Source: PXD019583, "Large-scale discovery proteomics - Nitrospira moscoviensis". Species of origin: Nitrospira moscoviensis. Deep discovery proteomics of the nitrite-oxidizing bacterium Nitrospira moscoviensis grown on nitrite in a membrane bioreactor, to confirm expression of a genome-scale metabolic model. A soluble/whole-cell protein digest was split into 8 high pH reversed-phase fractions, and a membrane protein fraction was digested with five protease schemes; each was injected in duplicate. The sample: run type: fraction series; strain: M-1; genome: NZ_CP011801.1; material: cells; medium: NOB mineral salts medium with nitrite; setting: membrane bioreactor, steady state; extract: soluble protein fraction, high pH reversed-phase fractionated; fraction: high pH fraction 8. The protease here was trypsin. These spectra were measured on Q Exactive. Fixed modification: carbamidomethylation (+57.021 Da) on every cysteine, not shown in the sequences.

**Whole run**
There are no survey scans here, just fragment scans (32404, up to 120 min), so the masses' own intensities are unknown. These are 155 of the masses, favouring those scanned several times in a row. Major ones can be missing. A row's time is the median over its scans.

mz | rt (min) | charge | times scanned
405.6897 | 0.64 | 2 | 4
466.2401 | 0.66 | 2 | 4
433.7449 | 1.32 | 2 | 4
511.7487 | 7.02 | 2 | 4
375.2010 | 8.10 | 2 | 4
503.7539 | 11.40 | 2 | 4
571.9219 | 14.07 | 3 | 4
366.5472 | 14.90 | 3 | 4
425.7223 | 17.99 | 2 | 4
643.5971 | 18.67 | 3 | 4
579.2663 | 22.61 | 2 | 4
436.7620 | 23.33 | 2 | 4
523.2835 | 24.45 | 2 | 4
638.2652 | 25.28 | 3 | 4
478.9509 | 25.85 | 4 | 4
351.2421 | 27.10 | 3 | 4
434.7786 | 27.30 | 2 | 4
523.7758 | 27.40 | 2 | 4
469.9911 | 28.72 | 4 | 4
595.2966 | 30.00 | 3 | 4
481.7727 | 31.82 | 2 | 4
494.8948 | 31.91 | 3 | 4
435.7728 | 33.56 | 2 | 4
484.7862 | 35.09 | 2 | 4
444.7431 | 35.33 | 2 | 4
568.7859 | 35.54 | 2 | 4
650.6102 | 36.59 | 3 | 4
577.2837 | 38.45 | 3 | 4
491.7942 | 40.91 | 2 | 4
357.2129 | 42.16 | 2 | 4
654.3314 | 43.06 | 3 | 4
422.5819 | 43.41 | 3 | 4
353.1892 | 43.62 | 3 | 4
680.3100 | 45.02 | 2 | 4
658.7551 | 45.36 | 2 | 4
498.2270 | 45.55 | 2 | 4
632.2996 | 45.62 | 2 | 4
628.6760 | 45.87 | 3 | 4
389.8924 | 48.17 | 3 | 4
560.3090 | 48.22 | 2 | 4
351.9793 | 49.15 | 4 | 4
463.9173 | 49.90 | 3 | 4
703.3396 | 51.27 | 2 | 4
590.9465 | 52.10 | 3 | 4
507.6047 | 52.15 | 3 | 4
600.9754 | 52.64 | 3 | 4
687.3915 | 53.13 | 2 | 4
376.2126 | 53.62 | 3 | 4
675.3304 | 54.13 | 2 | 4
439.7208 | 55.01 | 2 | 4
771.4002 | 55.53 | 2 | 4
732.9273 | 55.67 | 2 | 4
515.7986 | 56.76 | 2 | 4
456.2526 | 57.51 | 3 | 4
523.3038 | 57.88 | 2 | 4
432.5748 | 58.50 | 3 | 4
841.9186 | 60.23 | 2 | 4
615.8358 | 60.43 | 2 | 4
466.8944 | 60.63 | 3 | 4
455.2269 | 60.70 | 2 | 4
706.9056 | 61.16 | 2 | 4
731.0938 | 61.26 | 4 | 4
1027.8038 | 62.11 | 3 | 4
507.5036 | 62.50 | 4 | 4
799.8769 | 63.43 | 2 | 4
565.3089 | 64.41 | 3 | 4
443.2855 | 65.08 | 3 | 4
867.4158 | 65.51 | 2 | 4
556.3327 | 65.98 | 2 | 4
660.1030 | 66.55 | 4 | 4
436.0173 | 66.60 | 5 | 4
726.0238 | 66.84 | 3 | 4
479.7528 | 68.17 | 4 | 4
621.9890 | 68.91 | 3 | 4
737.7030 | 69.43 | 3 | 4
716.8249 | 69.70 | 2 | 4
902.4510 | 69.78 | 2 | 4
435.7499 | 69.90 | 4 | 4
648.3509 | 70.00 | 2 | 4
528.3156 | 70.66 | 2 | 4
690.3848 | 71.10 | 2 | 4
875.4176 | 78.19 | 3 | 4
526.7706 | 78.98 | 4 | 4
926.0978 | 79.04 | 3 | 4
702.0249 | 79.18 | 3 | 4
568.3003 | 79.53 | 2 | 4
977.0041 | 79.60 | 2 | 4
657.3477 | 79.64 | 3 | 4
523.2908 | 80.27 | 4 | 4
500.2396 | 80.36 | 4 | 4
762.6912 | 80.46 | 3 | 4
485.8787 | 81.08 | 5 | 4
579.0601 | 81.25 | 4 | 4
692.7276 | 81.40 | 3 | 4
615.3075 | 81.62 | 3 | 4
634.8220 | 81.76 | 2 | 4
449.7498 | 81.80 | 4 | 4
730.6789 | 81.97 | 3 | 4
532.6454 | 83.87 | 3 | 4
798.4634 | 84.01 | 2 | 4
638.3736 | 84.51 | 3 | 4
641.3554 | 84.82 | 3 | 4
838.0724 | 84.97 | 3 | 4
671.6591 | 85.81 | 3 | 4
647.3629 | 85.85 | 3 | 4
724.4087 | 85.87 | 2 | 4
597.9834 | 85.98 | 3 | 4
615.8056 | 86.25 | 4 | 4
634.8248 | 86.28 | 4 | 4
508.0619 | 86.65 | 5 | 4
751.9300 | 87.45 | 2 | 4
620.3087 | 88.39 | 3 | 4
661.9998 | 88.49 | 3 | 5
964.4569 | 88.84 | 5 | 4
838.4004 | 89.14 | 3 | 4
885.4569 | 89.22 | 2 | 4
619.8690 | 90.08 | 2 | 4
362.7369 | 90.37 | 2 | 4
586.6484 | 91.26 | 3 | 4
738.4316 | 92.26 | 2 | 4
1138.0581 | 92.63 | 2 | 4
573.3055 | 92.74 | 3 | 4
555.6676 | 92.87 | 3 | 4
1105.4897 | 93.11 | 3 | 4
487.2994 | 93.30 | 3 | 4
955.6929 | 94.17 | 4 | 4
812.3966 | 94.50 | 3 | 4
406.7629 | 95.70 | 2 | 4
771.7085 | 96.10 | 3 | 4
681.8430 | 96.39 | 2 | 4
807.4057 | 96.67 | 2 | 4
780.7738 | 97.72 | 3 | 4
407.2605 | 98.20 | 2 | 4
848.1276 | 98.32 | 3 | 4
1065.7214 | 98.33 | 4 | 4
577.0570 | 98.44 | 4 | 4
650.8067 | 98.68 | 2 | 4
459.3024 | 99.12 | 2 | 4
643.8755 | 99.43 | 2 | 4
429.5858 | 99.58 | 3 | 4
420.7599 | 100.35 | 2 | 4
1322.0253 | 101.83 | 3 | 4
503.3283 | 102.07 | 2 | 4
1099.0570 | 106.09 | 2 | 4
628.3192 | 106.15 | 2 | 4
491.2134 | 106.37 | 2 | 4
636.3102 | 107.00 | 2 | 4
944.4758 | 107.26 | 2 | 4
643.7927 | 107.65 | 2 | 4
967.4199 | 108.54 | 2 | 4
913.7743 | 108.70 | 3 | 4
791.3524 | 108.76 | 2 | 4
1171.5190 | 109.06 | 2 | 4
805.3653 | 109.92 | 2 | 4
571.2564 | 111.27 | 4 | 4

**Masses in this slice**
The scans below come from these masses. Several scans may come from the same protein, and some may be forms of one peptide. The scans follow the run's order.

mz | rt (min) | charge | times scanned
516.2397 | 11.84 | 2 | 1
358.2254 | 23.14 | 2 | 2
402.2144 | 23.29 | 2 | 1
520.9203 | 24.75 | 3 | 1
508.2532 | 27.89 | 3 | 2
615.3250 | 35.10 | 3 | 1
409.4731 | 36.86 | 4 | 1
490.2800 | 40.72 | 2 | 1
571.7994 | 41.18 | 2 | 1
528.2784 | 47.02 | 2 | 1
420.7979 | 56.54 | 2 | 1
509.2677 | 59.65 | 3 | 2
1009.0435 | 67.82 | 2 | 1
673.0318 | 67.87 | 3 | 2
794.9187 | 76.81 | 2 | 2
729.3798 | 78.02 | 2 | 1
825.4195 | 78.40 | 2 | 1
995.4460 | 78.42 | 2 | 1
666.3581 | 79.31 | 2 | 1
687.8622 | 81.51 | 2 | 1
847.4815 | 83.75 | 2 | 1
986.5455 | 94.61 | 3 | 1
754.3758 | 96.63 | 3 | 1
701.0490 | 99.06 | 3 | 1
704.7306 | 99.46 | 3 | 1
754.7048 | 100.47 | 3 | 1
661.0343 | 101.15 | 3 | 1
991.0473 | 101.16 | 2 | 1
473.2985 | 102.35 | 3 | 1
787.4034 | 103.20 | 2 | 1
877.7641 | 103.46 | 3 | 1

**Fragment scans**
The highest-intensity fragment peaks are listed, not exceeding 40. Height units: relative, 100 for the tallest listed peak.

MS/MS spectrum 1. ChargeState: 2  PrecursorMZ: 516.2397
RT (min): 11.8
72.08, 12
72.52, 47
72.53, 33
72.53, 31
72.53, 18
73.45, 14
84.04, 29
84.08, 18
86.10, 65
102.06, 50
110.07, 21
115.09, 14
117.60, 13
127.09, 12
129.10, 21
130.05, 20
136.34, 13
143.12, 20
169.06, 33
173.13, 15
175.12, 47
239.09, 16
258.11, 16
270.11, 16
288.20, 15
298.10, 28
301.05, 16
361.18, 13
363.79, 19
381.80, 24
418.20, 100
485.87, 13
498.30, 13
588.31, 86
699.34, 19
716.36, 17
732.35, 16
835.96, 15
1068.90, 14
First choice: EGEQGLGGER
Conf.: 99%
Runners-up: none found
Fragment assignments:
- 84.04: Imm-E-H2O
- 86.10: Imm-L/I
- 102.06: a1
- 169.06: b2-H2O
- 175.12: y1
- 258.11: internal-EQ
- 298.10: b3-H2O
- 361.18: y3
- 418.20: y4
- 588.31: y6
- 699.34: y7-NH3
- 716.36: y7

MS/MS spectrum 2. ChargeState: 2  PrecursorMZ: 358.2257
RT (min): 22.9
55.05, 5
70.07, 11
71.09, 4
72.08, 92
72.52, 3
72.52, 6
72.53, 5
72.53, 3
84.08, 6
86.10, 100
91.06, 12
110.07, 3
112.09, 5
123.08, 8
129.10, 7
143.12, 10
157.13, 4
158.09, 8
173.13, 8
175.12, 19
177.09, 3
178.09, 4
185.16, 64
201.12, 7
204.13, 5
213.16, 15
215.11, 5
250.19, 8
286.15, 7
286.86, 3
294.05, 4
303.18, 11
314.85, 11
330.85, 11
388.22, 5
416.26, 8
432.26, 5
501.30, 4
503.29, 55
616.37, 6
First choice: VLSIAGR
Conf.: 95%
Runners-up: none found
Fragment assignments:
- 72.08: Imm-V
- 86.10: Imm-L/I
- 112.09: Imm-R-NH3
- 158.09: y1-NH3
- 173.13: internal-LS-CO
- 175.12: y1
- 185.16: a2
- 201.12: internal-LS
- 213.16: b2
- 215.11: y2-NH3
- 286.15: y3-NH3
- 303.18: y3
- 416.26: y4
- 503.29: y5
- 616.37: y6

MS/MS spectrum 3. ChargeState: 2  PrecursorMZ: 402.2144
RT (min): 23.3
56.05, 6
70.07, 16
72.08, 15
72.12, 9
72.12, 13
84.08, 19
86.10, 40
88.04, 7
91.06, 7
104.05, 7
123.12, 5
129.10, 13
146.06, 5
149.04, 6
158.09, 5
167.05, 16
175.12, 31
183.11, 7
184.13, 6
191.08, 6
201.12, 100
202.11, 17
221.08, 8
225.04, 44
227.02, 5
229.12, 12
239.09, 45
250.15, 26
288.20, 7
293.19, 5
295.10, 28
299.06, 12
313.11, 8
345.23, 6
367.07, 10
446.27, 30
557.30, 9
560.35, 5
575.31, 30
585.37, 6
First choice: DLETAVR
Conf.: 75%
Runners-up: none found
Fragment assignments:
- 72.08: Imm-V
- 86.10: Imm-L/I
- 88.04: a1
- 158.09: y1-NH3
- 175.12: y1
- 201.12: a2
- 229.12: b2
- 345.23: y3
- 446.27: y4
- 557.30: y5-H2O
- 575.31: y5

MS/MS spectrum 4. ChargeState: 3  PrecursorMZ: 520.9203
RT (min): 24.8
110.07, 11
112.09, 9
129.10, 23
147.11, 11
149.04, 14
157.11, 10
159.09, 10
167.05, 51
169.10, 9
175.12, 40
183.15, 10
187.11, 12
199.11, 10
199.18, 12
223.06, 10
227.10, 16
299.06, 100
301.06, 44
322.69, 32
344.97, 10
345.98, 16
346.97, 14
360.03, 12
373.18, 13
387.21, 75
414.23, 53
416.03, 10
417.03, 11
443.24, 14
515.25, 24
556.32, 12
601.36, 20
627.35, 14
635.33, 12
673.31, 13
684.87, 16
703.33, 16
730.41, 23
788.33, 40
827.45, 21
First choice: RSEWNDEAIRER
Conf.: 90%
Runners-up: none found
Fragment assignments:
- 112.09: Imm-R-NH3
- 157.11: y1-H2O
- 159.09: Imm-W
- 175.12: y1
- 322.69: y5++
- 373.18: b3
- 387.21: y6++
- 443.24: y3-NH3
- 515.25: p-NH3+++
- 556.32: y4-NH3
- 627.35: y5-NH3
- 673.31: b5
- 788.33: b6

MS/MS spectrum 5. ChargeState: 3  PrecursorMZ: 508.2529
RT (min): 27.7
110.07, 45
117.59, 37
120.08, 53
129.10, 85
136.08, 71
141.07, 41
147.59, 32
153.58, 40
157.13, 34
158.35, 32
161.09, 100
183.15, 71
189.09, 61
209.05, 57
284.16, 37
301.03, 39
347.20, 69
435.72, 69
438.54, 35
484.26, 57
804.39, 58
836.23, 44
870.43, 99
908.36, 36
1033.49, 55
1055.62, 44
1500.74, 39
First choice: TSTSLYGTEVHATR
Conf.: 90%
Runners-up: none found
Fragment assignments:
- 110.07: Imm-H
- 136.08: Imm-Y
- 161.09: a2
- 189.09: b2
- 347.20: y3
- 435.72: y8++
- 484.26: y4
- 870.43: y8
- 1033.49: y9

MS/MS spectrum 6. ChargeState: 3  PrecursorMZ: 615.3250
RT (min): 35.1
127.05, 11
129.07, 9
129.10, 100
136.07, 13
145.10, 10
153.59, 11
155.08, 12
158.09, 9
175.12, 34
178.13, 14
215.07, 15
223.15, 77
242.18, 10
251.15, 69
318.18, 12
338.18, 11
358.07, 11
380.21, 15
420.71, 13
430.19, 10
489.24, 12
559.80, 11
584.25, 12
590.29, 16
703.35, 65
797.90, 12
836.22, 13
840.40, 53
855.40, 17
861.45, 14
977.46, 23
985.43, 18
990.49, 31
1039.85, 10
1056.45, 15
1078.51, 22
First choice: HLFGLVVTHHGTAANNR
Conf.: 90%
Runners-up: none found
Fragment assignments:
- 158.09: y1-NH3
- 175.12: y1
- 223.15: a2
- 251.15: b2
- 318.18: internal-LFG
- 380.21: b3-H2O
- 420.71: y8++
- 489.24: y9++
- 703.35: y7
- 840.40: y8
- 977.46: y9
- 1078.51: y10

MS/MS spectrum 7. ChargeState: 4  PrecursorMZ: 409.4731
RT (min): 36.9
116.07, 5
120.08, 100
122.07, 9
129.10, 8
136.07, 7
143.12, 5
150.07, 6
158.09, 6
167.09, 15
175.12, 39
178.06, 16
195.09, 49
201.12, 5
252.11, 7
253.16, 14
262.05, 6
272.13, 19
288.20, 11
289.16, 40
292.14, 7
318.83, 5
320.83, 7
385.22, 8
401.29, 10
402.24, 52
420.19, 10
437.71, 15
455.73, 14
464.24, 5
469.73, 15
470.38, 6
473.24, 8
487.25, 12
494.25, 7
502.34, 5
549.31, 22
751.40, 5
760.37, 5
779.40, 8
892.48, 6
First choice: GHGIKEHDVLFLNR
Conf.: 99%
Runners-up: none found
Fragment assignments:
- 120.08: Imm-F
- 158.09: y1-NH3
- 167.09: a2
- 175.12: y1
- 195.09: b2
- 252.11: b3
- 272.13: y2-NH3
- 289.16: y2
- 292.14: b8+++
- 385.22: y3-NH3
- 402.24: y3
- 437.71: b8++
- 487.25: b9++
- 549.31: y4

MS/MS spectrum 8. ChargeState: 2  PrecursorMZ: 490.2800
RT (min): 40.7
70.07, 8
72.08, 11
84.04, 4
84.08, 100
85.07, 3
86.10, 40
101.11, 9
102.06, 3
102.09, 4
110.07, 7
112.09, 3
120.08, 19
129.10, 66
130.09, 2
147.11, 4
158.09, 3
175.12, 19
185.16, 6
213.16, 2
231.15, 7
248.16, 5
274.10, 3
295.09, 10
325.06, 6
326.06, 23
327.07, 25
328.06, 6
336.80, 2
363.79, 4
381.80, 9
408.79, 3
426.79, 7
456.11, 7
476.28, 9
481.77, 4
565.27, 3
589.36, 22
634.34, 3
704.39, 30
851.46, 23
First choice: KFDLSTLR
Conf.: 99%
Runners-up: none found
Fragment assignments:
- 84.08: Imm-K-NH3
- 86.10: Imm-L/I
- 101.11: a1
- 112.09: Imm-R-NH3
- 120.08: Imm-F
- 158.09: y1-NH3
- 175.12: y1
- 476.28: y4
- 481.77: p-NH3++
- 589.36: y5
- 704.39: y6
- 851.46: y7

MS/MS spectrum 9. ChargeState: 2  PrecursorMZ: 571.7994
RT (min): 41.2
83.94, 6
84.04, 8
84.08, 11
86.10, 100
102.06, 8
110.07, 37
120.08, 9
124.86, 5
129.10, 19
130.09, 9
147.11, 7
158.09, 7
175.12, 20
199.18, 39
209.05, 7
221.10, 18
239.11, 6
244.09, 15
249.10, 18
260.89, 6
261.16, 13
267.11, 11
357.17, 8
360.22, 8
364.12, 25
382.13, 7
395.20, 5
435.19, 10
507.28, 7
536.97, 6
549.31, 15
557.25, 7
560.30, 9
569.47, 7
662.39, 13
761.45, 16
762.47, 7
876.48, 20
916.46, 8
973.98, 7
First choice: EHDVLFLNR
Conf.: 99%
Runners-up: none found
Fragment assignments:
- 84.04: Imm-E-H2O
- 86.10: Imm-L/I
- 102.06: a1
- 110.07: Imm-H
- 120.08: Imm-F
- 158.09: y1-NH3
- 175.12: y1
- 239.11: a2
- 249.10: b2-H2O
- 261.16: internal-LF
- 267.11: b2
- 360.22: internal-VLF
- 364.12: b3-H2O
- 382.13: b3
- 507.28: y8++
- 549.31: y4
- 662.39: y5
- 761.45: y6
- 876.48: y7

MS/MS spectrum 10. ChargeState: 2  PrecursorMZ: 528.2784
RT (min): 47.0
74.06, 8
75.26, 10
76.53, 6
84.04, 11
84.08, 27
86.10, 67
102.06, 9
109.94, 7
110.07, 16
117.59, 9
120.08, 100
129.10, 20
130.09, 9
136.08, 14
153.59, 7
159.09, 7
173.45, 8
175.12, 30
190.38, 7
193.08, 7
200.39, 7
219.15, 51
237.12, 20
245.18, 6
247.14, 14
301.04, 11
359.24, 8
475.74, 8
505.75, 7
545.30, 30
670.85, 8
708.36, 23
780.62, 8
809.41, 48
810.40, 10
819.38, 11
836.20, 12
First choice: VFTYGELAR
Conf.: 99%
Runners-up: none found
Fragment assignments:
- 74.06: Imm-T
- 84.04: Imm-E-H2O
- 86.10: Imm-L/I
- 102.06: Imm-E
- 120.08: Imm-F
- 136.08: Imm-Y
- 175.12: y1
- 219.15: a2
- 247.14: b2
- 359.24: y3
- 545.30: y5
- 708.36: y6
- 809.41: y7
- 810.40: b7

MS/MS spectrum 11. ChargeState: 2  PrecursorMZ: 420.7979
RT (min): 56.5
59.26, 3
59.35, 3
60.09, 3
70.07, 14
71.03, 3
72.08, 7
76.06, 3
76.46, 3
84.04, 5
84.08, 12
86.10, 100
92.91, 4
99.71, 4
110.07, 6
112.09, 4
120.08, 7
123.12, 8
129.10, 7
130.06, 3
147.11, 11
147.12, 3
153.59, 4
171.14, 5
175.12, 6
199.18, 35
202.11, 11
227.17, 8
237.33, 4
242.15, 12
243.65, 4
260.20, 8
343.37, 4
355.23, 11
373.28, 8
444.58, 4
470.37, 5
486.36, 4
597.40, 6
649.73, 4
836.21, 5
First choice: LIQLLIK
Conf.: 95%
Runners-up: none found
Fragment assignments:
- 84.04: Imm-Q-NH3
- 84.08: Imm-K-NH3
- 86.10: Imm-L/I
- 129.10: y1-H2O
- 147.11: y1
- 199.18: a2
- 227.17: b2
- 242.15: internal-IQ
- 260.20: y2
- 355.23: b3
- 373.28: y3
- 486.36: y4
- 597.40: y5-NH3

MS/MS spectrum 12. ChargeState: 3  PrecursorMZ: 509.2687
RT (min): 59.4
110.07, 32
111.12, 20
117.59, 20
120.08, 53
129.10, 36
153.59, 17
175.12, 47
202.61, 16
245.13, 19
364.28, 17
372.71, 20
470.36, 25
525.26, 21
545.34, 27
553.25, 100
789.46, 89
First choice: VHAMNPSPFSGLLR
Conf.: 90%
Runners-up: none found
Fragment assignments:
- 110.07: Imm-H
- 120.08: Imm-F
- 175.12: y1
- 245.13: internal-PF
- 525.26: a5
- 545.34: y5
- 553.25: b5
- 789.46: y7

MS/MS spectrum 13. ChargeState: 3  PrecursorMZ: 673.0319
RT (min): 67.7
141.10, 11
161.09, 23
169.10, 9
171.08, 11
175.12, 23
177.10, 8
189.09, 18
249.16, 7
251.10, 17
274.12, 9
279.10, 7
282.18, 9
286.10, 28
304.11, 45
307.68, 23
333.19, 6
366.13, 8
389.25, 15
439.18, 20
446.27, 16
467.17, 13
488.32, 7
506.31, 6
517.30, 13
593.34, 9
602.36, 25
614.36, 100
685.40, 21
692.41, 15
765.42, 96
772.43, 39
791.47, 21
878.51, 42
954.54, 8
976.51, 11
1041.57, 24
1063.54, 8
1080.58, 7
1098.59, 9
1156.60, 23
First choice: IGVVHSVVYSGFSAPALASR
Conf.: 99%
Runners-up: none found
Fragment assignments:
- 141.10: internal-AP-CO
- 169.10: internal-AP
- 175.12: y1
- 251.10: internal-YS
- 282.18: internal-PAL
- 307.68: y6++
- 333.19: y3
- 446.27: y4
- 506.31: b5
- 517.30: y5
- 593.34: b6
- 614.36: y6
- 685.40: y7
- 692.41: b7
- 772.43: y8
- 791.47: b8
- 954.54: b9
- 976.51: y10
- 1041.57: b10
- 1063.54: y11
- 1080.58: b11-H2O
- 1098.59: b11
Another precursor seems to contribute: TSDYIYNVLTR (2+), giving b2 189.09, b3 304.11, y3 389.25, b4 467.17, y4 488.32, y5 602.36, y6 765.42, y7 878.51, y9 1156.60

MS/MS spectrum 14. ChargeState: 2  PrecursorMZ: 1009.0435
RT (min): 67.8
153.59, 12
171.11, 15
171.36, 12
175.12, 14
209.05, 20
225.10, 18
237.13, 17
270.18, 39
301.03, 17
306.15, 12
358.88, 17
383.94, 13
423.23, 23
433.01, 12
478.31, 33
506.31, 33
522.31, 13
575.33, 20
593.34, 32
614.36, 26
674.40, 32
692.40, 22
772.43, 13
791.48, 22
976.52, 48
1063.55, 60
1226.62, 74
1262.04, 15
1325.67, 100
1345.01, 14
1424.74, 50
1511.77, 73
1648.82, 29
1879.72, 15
The same neutral mass as scan 13, at another charge and at about the same time. Recurring here: that scan's b6, b7, b8, y1, y6, y8, y10 and y11.
First choice: IGVVHSVVYSGFSAPALASR
Conf.: 99%
Runners-up: none found
Fragment assignments:
- 171.11: b2
- 175.12: y1
- 225.10: internal-HS
- 237.13: internal-VH
- 270.18: b3
- 423.23: internal-VVHS
- 478.31: a5
- 506.31: b5
- 575.33: b6-H2O
- 593.34: b6
- 614.36: y6
- 674.40: b7-H2O
- 692.40: b7
- 772.43: y8
- 791.48: b8
- 976.52: y10
- 1063.55: y11
- 1226.62: y12
- 1325.67: y13
- 1424.74: y14
- 1511.77: y15
- 1648.82: y16

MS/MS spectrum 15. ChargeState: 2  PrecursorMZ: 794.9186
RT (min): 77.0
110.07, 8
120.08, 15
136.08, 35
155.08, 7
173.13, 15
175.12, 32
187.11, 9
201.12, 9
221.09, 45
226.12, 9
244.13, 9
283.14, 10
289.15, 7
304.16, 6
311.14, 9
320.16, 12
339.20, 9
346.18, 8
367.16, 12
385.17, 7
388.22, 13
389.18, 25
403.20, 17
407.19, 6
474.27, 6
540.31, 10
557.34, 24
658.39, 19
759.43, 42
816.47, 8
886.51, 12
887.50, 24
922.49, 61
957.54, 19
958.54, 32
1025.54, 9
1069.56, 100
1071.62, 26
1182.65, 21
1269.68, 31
First choice: YGVSIFYTTPTAIR
Conf.: 99%
Runners-up: none found
Fragment assignments:
- 120.08: Imm-F
- 136.08: Imm-Y
- 173.13: internal-SI-CO
- 175.12: y1
- 187.11: internal-VS
- 201.12: internal-SI
- 221.09: b2
- 226.12: internal-GVS-H2O
- 244.13: internal-GVS
- 283.14: internal-FY-CO
- 311.14: internal-FY
- 320.16: b3
- 389.18: b4-H2O
- 407.19: b4
- 540.31: y5-NH3
- 557.34: y5
- 658.39: y6
- 759.43: y7
- 922.49: y8
- 1069.56: y9
- 1182.65: y10
- 1269.68: y11

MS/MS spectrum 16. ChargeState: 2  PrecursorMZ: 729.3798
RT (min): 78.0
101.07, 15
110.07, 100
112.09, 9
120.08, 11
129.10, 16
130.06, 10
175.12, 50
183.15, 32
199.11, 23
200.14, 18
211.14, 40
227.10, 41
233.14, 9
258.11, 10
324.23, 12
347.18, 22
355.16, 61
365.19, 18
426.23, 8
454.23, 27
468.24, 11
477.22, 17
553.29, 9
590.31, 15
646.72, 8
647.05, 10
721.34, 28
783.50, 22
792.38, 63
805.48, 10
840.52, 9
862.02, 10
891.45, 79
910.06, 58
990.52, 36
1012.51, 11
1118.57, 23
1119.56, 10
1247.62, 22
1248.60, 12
First choice: IPEQVVAMLACAR
Conf.: 99%
Runners-up: none found
Fragment assignments:
- 101.07: Imm-Q
- 112.09: Imm-R-NH3
- 175.12: y1
- 183.15: a2
- 199.11: internal-PE-CO
- 211.14: b2
- 227.10: internal-PE
- 258.11: internal-EQ
- 355.16: internal-PEQ
- 454.23: internal-PEQV
- 468.24: b4
- 477.22: y4
- 553.29: internal-PEQVV
- 590.31: y5
- 721.34: y6
- 792.38: y7
- 891.45: y8
- 990.52: y9
- 1118.57: y10
- 1247.62: y11

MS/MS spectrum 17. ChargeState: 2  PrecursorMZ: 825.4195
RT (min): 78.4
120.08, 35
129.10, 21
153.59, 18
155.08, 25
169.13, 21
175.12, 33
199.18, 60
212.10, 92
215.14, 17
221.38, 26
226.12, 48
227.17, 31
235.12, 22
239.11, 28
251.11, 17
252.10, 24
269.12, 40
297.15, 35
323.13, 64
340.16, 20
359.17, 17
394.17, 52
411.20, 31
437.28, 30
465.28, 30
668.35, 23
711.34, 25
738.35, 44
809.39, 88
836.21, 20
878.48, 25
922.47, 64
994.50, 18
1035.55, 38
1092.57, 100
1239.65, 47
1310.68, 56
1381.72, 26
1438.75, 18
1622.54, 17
First choice: NPGAAFGLLAGSSNAFR
Conf.: 99%
Runners-up: none found
Fragment assignments:
- 120.08: Imm-F
- 155.08: internal-PG
- 175.12: y1
- 199.18: internal-LL-CO
- 212.10: b2
- 226.12: internal-PGA
- 227.17: internal-LL
- 251.11: b3-H2O
- 252.10: b3-NH3
- 269.12: b3
- 297.15: internal-PGAA
- 323.13: b4-NH3
- 340.16: b4
- 394.17: b5-NH3
- 411.20: b5
- 711.34: b8-NH3
- 738.35: y7
- 809.39: y8
- 922.47: y9
- 1035.55: y10
- 1092.57: y11
- 1239.65: y12
- 1310.68: y13
- 1381.72: y14
- 1438.75: y15

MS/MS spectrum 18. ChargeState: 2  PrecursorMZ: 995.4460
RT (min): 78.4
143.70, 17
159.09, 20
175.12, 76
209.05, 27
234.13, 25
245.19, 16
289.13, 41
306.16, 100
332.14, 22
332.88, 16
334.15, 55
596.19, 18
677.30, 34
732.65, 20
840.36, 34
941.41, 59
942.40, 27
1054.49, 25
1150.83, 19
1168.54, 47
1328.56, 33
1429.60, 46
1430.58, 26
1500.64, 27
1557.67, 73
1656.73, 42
First choice: WFVGATCNITYNCLDR
Conf.: 99%
Runners-up: none found
Fragment assignments:
- 159.09: Imm-W
- 175.12: y1
- 306.16: a2
- 334.15: b2
- 677.30: y5
- 840.36: y6
- 941.41: y7
- 1054.49: y8
- 1168.54: y9
- 1328.56: y10
- 1429.60: y11
- 1500.64: y12
- 1557.67: y13
- 1656.73: y14

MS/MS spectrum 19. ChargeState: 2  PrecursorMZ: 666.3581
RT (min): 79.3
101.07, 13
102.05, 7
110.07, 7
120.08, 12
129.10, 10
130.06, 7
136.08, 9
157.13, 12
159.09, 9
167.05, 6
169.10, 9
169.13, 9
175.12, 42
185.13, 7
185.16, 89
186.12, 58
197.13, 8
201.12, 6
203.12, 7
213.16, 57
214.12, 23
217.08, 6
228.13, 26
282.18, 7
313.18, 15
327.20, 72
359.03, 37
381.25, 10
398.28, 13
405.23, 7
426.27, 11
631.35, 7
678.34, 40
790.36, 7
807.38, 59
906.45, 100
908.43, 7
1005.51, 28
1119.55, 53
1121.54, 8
First choice: VLNVVESWMVR
Conf.: 99%
Runners-up: none found
Fragment assignments:
- 102.05: Imm-E
- 159.09: Imm-W
- 175.12: y1
- 185.16: a2
- 186.12: internal-NV-CO
- 213.16: b2
- 214.12: internal-NV
- 217.08: internal-ES
- 228.13: internal-LN
- 313.18: internal-NVV
- 327.20: b3
- 398.28: a4
- 405.23: y3
- 426.27: b4
- 678.34: y5
- 790.36: y6-NH3
- 807.38: y6
- 906.45: y7
- 1005.51: y8
- 1119.55: y9

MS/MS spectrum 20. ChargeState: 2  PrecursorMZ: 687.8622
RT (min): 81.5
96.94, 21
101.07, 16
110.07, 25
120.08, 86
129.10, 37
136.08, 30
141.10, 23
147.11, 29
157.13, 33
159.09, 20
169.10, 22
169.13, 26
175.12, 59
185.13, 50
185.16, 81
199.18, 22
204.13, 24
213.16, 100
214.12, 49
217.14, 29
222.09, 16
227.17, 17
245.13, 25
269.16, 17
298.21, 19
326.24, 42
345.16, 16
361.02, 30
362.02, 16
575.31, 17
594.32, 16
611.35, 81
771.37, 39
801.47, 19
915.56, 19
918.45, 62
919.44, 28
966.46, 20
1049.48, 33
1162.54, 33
First choice: LVLMFCPPLER
Conf.: 99%
Runners-up: none found
Fragment assignments:
- 120.08: Imm-F
- 175.12: y1
- 185.16: a2
- 213.16: b2
- 217.14: internal-LM-CO
- 245.13: internal-LM
- 326.24: b3
- 594.32: y5-NH3
- 611.35: y5
- 771.37: y6
- 918.45: y7
- 1049.48: y8
- 1162.54: y9

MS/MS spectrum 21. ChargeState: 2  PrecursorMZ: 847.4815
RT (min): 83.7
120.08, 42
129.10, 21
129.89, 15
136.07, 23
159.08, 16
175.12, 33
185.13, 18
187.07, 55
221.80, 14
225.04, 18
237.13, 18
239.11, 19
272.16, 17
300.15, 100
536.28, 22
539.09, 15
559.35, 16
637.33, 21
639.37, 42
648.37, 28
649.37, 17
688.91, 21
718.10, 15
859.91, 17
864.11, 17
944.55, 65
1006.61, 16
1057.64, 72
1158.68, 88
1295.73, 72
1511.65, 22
First choice: DALVHTLGNLTLLTGR
Conf.: 99%
Runners-up: none found
Fragment assignments:
- 159.08: a2
- 175.12: y1
- 185.13: internal-AL
- 187.07: b2
- 237.13: internal-VH
- 239.11: internal-HT
- 272.16: a3
- 300.15: b3
- 536.28: b5
- 559.35: y5
- 637.33: b6
- 639.37: y12-H2O++
- 648.37: y12++
- 688.91: y13-H2O++
- 944.55: y9
- 1057.64: y10
- 1158.68: y11
- 1295.73: y12

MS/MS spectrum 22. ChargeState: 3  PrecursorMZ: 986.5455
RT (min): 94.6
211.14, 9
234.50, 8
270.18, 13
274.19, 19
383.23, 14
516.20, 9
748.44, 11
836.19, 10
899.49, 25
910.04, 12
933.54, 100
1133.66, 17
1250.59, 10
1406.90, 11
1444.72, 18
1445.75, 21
First choice: TKPTASAFLQGPPSPLMVSLPAPPVSPLR at M+1
Conf.: 60%
Runners-up: none found
Fragment assignments:
- 211.14: internal-PL
- 383.23: y7++
- 748.44: y7-NH3
- 899.49: b9-H2O
- 933.54: y9
- 1133.66: y11

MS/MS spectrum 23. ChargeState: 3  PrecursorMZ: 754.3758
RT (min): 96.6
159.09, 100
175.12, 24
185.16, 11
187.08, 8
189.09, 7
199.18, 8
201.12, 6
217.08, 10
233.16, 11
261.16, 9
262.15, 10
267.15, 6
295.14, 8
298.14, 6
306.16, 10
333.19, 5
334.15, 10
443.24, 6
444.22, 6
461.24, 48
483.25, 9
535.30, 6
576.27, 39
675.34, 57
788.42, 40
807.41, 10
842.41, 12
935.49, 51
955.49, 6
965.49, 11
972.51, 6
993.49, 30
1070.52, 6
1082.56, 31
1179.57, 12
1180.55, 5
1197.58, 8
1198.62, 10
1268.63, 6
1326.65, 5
First choice: IVGHQTNGWWFFLVDQASR
Conf.: 99%
Runners-up: none found
Fragment assignments:
- 159.09: Imm-W
- 175.12: y1
- 185.16: a2
- 233.16: internal-FL-CO
- 261.16: internal-FL
- 262.15: y2
- 267.15: internal-FF-CO
- 295.14: internal-FF
- 306.16: internal-WF-CO
- 333.19: y3
- 334.15: internal-WF
- 443.24: y4-H2O
- 444.22: y4-NH3
- 461.24: y4
- 535.30: b5
- 576.27: y5
- 675.34: y6
- 788.42: y7
- 807.41: b8
- 935.49: y8
- 965.49: a9
- 993.49: b9
- 1082.56: y9
- 1179.57: b10
- 1268.63: y10

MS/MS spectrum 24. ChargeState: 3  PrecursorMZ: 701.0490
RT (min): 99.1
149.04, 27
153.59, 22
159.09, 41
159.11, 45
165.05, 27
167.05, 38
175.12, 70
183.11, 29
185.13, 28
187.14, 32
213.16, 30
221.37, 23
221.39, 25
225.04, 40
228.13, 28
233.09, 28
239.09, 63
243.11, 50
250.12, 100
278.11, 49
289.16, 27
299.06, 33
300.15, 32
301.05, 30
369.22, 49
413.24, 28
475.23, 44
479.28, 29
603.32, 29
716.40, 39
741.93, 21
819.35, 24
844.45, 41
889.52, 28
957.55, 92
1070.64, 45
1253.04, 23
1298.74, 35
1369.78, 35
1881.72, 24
First choice: NYNQVIAEVILQLKGENR
Conf.: 99%
Runners-up: none found
Fragment assignments:
- 175.12: y1
- 185.13: internal-IA
- 213.16: internal-VI
- 228.13: internal-QV
- 243.11: internal-NQ
- 250.12: a2
- 278.11: b2
- 289.16: y2
- 300.15: internal-AEV
- 413.24: internal-VIAE
- 475.23: y4
- 479.28: y8++
- 603.32: y5
- 716.40: y6
- 741.93: y13++
- 844.45: y7
- 957.55: y8
- 1070.64: y9
- 1298.74: y11
- 1369.78: y12

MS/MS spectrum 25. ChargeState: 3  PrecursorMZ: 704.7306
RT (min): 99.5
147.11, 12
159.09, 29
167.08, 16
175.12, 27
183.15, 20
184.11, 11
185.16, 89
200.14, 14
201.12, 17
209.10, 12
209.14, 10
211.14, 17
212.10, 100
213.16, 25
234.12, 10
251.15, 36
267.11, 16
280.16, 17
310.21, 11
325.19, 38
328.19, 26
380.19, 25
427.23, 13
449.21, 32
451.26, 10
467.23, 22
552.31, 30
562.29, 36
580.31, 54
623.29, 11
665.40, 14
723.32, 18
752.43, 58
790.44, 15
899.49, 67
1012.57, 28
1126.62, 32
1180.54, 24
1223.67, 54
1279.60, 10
First choice: LHESIPIVPNLFSLTYIR
Conf.: 99%
Runners-up: none found
Fragment assignments:
- 175.12: y1
- 183.15: internal-IP-CO
- 184.11: internal-PN-CO
- 185.16: internal-IV-CO
- 201.12: internal-SI
- 211.14: internal-IP
- 212.10: internal-PN
- 213.16: internal-IV
- 251.15: b2
- 267.11: internal-HE
- 310.21: internal-PIV
- 325.19: internal-PNL
- 380.19: b3
- 449.21: b4-H2O
- 451.26: y3
- 467.23: b4
- 552.31: y4
- 562.29: b5-H2O
- 580.31: b5
- 665.40: y5
- 752.43: y6
- 790.44: b7
- 899.49: y7
- 1012.57: y8
- 1126.62: y9
- 1223.67: y10

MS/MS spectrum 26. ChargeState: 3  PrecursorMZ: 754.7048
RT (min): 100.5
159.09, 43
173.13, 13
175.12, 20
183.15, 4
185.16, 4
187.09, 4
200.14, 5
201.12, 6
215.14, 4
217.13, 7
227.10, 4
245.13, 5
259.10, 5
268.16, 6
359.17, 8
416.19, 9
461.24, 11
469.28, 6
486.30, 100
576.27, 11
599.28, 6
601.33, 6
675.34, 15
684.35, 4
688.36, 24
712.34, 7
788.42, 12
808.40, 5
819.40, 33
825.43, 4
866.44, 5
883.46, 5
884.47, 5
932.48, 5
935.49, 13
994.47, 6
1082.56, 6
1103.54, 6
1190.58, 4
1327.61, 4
Against scan 23, the neutral mass is about 0.99 Da heavier. Recurring here: that scan's y1, y4, y5, y6, y7, y8 and y9. Shifted by that mass: scan 23's b8 to 808.40, b9 to 994.47.
First choice: IVGHQTN(deam)GWWFFLVDQASR
Conf.: 80%
Runners-up: IVGHQ(deam)TNGWWFFLVDQASR (5%)
Fragment assignments (top candidate):
- 159.09: Imm-W
- 175.12: y1
- 185.16: a2
- 461.24: y4
- 576.27: y5
- 675.34: y6
- 788.42: y7
- 808.40: b8
- 935.49: y8
- 994.47: b9
- 1082.56: y9
- 1327.61: b11

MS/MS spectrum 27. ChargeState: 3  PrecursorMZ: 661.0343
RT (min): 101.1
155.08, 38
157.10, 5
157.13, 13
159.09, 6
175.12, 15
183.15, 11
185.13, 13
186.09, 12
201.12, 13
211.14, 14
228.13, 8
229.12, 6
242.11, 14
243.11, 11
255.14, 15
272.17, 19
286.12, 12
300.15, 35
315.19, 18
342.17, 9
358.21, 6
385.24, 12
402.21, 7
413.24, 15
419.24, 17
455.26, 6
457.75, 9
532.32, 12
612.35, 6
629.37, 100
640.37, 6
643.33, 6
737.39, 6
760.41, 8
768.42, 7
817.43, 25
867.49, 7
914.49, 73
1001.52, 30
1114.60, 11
First choice: LADLINAGVLSPGMPLFPR
Conf.: 99%
Runners-up: none found
Fragment assignments:
- 155.08: internal-PG
- 157.10: internal-GV
- 157.13: a2
- 175.12: y1
- 183.15: internal-PL-CO
- 185.13: b2
- 186.09: internal-NA
- 201.12: internal-LS
- 211.14: internal-PL
- 228.13: internal-IN
- 229.12: internal-DL
- 242.11: internal-SPG
- 243.11: internal-NAG
- 255.14: y2-NH3
- 272.17: y2
- 286.12: internal-PGM
- 300.15: b3
- 315.19: y5++
- 358.21: internal-PLF
- 385.24: a4
- 402.21: y3-NH3
- 413.24: b4
- 419.24: y3
- 455.26: internal-PLFP
- 457.75: y8++
- 532.32: y4
- 612.35: y5-NH3
- 629.37: y5
- 640.37: b6
- 643.33: internal-PGMPLF
- 760.41: y6
- 768.42: b8
- 817.43: y7
- 867.49: b9
- 914.49: y8
- 1001.52: y9
- 1114.60: y10

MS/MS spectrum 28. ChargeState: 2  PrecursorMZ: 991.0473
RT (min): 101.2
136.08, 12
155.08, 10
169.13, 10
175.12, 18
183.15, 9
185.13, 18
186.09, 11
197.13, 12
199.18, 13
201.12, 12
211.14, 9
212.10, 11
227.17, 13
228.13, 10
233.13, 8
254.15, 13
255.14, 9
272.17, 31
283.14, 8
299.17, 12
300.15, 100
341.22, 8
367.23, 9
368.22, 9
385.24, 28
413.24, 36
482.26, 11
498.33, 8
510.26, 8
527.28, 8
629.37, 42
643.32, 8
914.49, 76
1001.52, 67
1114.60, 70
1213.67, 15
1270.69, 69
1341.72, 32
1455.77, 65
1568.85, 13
The same neutral mass as scan 27, at another charge and at about the same time. Shared peaks include scan 27's b3, b4, y1, y2, y5, y8, y9 and y10.
First choice: LADLINAGVLSPGMPLFPR
Conf.: 99%
Runners-up: none found
Fragment assignments:
- 155.08: internal-PG
- 175.12: y1
- 183.15: internal-PL-CO
- 185.13: b2
- 186.09: internal-NA
- 199.18: internal-LI-CO
- 201.12: internal-LS
- 211.14: internal-PL
- 227.17: internal-LI
- 228.13: internal-IN
- 255.14: y2-NH3
- 272.17: y2
- 299.17: internal-INA
- 300.15: b3
- 341.22: internal-LIN
- 385.24: a4
- 413.24: b4
- 629.37: y5
- 643.32: internal-PGMPLF
- 914.49: y8
- 1001.52: y9
- 1114.60: y10
- 1213.67: y11
- 1270.69: y12
- 1341.72: y13
- 1455.77: y14
- 1568.85: y15

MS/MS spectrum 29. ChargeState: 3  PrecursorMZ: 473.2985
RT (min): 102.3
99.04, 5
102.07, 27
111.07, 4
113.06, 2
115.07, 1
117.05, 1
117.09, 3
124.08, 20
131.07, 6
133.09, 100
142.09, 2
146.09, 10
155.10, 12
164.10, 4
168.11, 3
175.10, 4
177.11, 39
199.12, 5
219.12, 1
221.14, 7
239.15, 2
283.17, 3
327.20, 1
First choice: none found

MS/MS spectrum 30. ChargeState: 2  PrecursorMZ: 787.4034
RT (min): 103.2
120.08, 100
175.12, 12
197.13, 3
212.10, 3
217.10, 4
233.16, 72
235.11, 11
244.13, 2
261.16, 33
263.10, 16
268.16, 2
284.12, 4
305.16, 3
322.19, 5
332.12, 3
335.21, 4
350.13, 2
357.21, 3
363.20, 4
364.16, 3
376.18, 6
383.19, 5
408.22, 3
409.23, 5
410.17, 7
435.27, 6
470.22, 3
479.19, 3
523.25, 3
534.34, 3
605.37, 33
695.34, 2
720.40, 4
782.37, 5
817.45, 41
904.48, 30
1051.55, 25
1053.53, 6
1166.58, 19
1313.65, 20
First choice: FLFDFSPDAVIFR
Conf.: 99%
Runners-up: none found
Fragment assignments:
- 120.08: Imm-F
- 175.12: y1
- 217.10: internal-FS-H2O
- 233.16: a2
- 235.11: internal-FS
- 261.16: b2
- 263.10: internal-FD
- 284.12: internal-PDA
- 305.16: y2-NH3
- 322.19: y2
- 332.12: internal-DFS-H2O
- 350.13: internal-DFS
- 376.18: internal-LFD
- 383.19: internal-PDAV
- 408.22: b3
- 409.23: y7++
- 410.17: internal-FDF
- 435.27: y3
- 523.25: b4
- 534.34: y4
- 605.37: y5
- 720.40: y6
- 817.45: y7
- 904.48: y8
- 1051.55: y9
- 1166.58: y10
- 1313.65: y11

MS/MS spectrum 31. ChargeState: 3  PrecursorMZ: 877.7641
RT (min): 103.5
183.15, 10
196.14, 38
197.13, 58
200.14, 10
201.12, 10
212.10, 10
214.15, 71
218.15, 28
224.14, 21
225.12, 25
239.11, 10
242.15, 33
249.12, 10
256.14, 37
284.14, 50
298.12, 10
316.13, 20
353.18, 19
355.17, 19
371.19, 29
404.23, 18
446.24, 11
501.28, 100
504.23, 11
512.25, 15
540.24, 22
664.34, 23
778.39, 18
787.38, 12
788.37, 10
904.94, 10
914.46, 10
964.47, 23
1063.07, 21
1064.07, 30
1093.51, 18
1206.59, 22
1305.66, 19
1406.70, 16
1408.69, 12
First choice: QLEWFTPWHTVLEWNYPWAK
Conf.: 99%
Runners-up: none found
Fragment assignments:
- 200.14: y2-H2O
- 201.12: y2-NH3
- 214.15: a2
- 218.15: y2
- 224.14: b2-H2O
- 225.12: b2-NH3
- 239.11: internal-HT
- 242.15: b2
- 249.12: internal-FT
- 256.14: internal-PW-CO
- 284.14: internal-PW
- 298.12: internal-EW-H2O
- 316.13: internal-EW
- 353.18: b3-H2O
- 355.17: internal-PWA
- 371.19: b3
- 404.23: y3
- 501.28: y4
- 540.24: b4-NH3
- 664.34: y5
- 778.39: y6
- 787.38: b6-H2O
- 788.37: b6-NH3
- 904.94: y14-H2O++
- 964.47: y7
- 1093.51: y8
- 1206.59: y9
- 1305.66: y10
- 1406.70: y11

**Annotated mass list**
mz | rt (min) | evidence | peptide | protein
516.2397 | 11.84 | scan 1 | EGEQGLGGER | DUF262 domain-containing protein (A0A0K2GFJ8)
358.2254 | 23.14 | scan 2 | VLSIAGR | DUF262 domain-containing protein (A0A0K2GFJ8)
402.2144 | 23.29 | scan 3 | DLETAVR (uncertain) | -
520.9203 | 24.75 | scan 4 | RSEWNDEAIRER | DUF262 domain-containing protein (A0A0K2GFJ8)
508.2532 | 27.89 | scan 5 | TSTSLYGTEVHATR | devR
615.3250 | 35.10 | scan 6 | HLFGLVVTHHGTAANNR | devR
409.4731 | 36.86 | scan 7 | GHGIKEHDVLFLNR | DUF262 domain-containing protein (A0A0K2GFJ8)
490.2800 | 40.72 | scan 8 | KFDLSTLR | acsA
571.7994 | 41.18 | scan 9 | EHDVLFLNR | DUF262 domain-containing protein (A0A0K2GFJ8)
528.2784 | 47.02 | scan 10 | VFTYGELAR | acsA
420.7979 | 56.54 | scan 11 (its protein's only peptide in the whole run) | LIQLLIK | SHOCT domain-containing protein (A0A0K2G8D0) (rests on one peptide)
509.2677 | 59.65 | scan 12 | VHAMNPSPFSGLLR | pabB
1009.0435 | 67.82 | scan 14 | IGVVHSVVYSGFSAPALASR | acsA
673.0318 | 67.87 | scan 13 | IGVVHSVVYSGFSAPALASR | acsA
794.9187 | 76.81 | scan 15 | YGVSIFYTTPTAIR | acsA
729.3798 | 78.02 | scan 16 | IPEQVVAMLACAR | acsA
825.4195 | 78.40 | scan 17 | NPGAAFGLLAGSSNAFR | lspA
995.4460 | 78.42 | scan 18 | WFVGATCNITYNCLDR | acsA
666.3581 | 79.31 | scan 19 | VLNVVESWMVR | DUF262 domain-containing protein (A0A0K2GFJ8)
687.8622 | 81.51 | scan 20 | LVLMFCPPLER | pabB
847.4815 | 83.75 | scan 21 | DALVHTLGNLTLLTGR | DUF262 domain-containing protein (A0A0K2GFJ8)
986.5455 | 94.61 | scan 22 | TKPTASAFLQGPPSPLMVSLPAPPVSPLR at M+1 (uncertain) | pabB, if the peptide is right
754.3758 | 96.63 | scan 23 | IVGHQTNGWWFFLVDQASR | DUF262 domain-containing protein (A0A0K2GFJ8)
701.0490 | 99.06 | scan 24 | NYNQVIAEVILQLKGENR | DUF262 domain-containing protein (A0A0K2GFJ8)
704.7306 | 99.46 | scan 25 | LHESIPIVPNLFSLTYIR | lspA
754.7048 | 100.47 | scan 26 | IVGHQTN(deam)GWWFFLVDQASR (site uncertain) | DUF262 domain-containing protein (A0A0K2GFJ8)
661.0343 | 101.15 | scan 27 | LADLINAGVLSPGMPLFPR | DUF262 domain-containing protein (A0A0K2GFJ8)
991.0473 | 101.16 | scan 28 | LADLINAGVLSPGMPLFPR | DUF262 domain-containing protein (A0A0K2GFJ8)
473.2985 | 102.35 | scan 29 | not assigned | -
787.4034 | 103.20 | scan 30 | FLFDFSPDAVIFR | devR
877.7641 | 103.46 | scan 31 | QLEWFTPWHTVLEWNYPWAK | acsA

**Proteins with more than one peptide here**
- Scans 1, 2, 4, 7, 9, 19, 21, 23, 24, 26, 27 and 28: 10 peptides of DUF262 domain-containing protein (NITMOv2_3340, A0A0K2GFJ8). These scans cover residues 389-399, 409-426, 487-496, 529-544, 561-574, 576-594, 630-648 and 682-700 of its 731 residues.
- Scans 5, 6 and 30: 3 peptides of CRISPR-associated protein Cas7/Cst2/DevR (devR, A0A0K2GBH8). These scans cover residues 4-20, 167-180 and 218-230 of its 314 residues.
- Scans 8, 10, 13, 14, 15, 16, 18 and 31: 7 peptides of Acetate--CoA ligase (acsA, A0A0K2GF43). These scans cover residues 51-86, 109-117, 144-176, 349-362 and 374-381 of its 629 residues.
- Scans 12 and 20: 2 peptides of Para-aminobenzoate synthase component 1 (pabB, A0A0K2GHW7). These scans cover residues 162-172 and 271-284 of its 490 residues. Scan 22 may belong here too.
- Scans 17 and 25: 2 peptides of Lipoprotein signal peptidase (lspA, A0A0K2G8T8). These scans cover residues 35-69 of its 178 residues.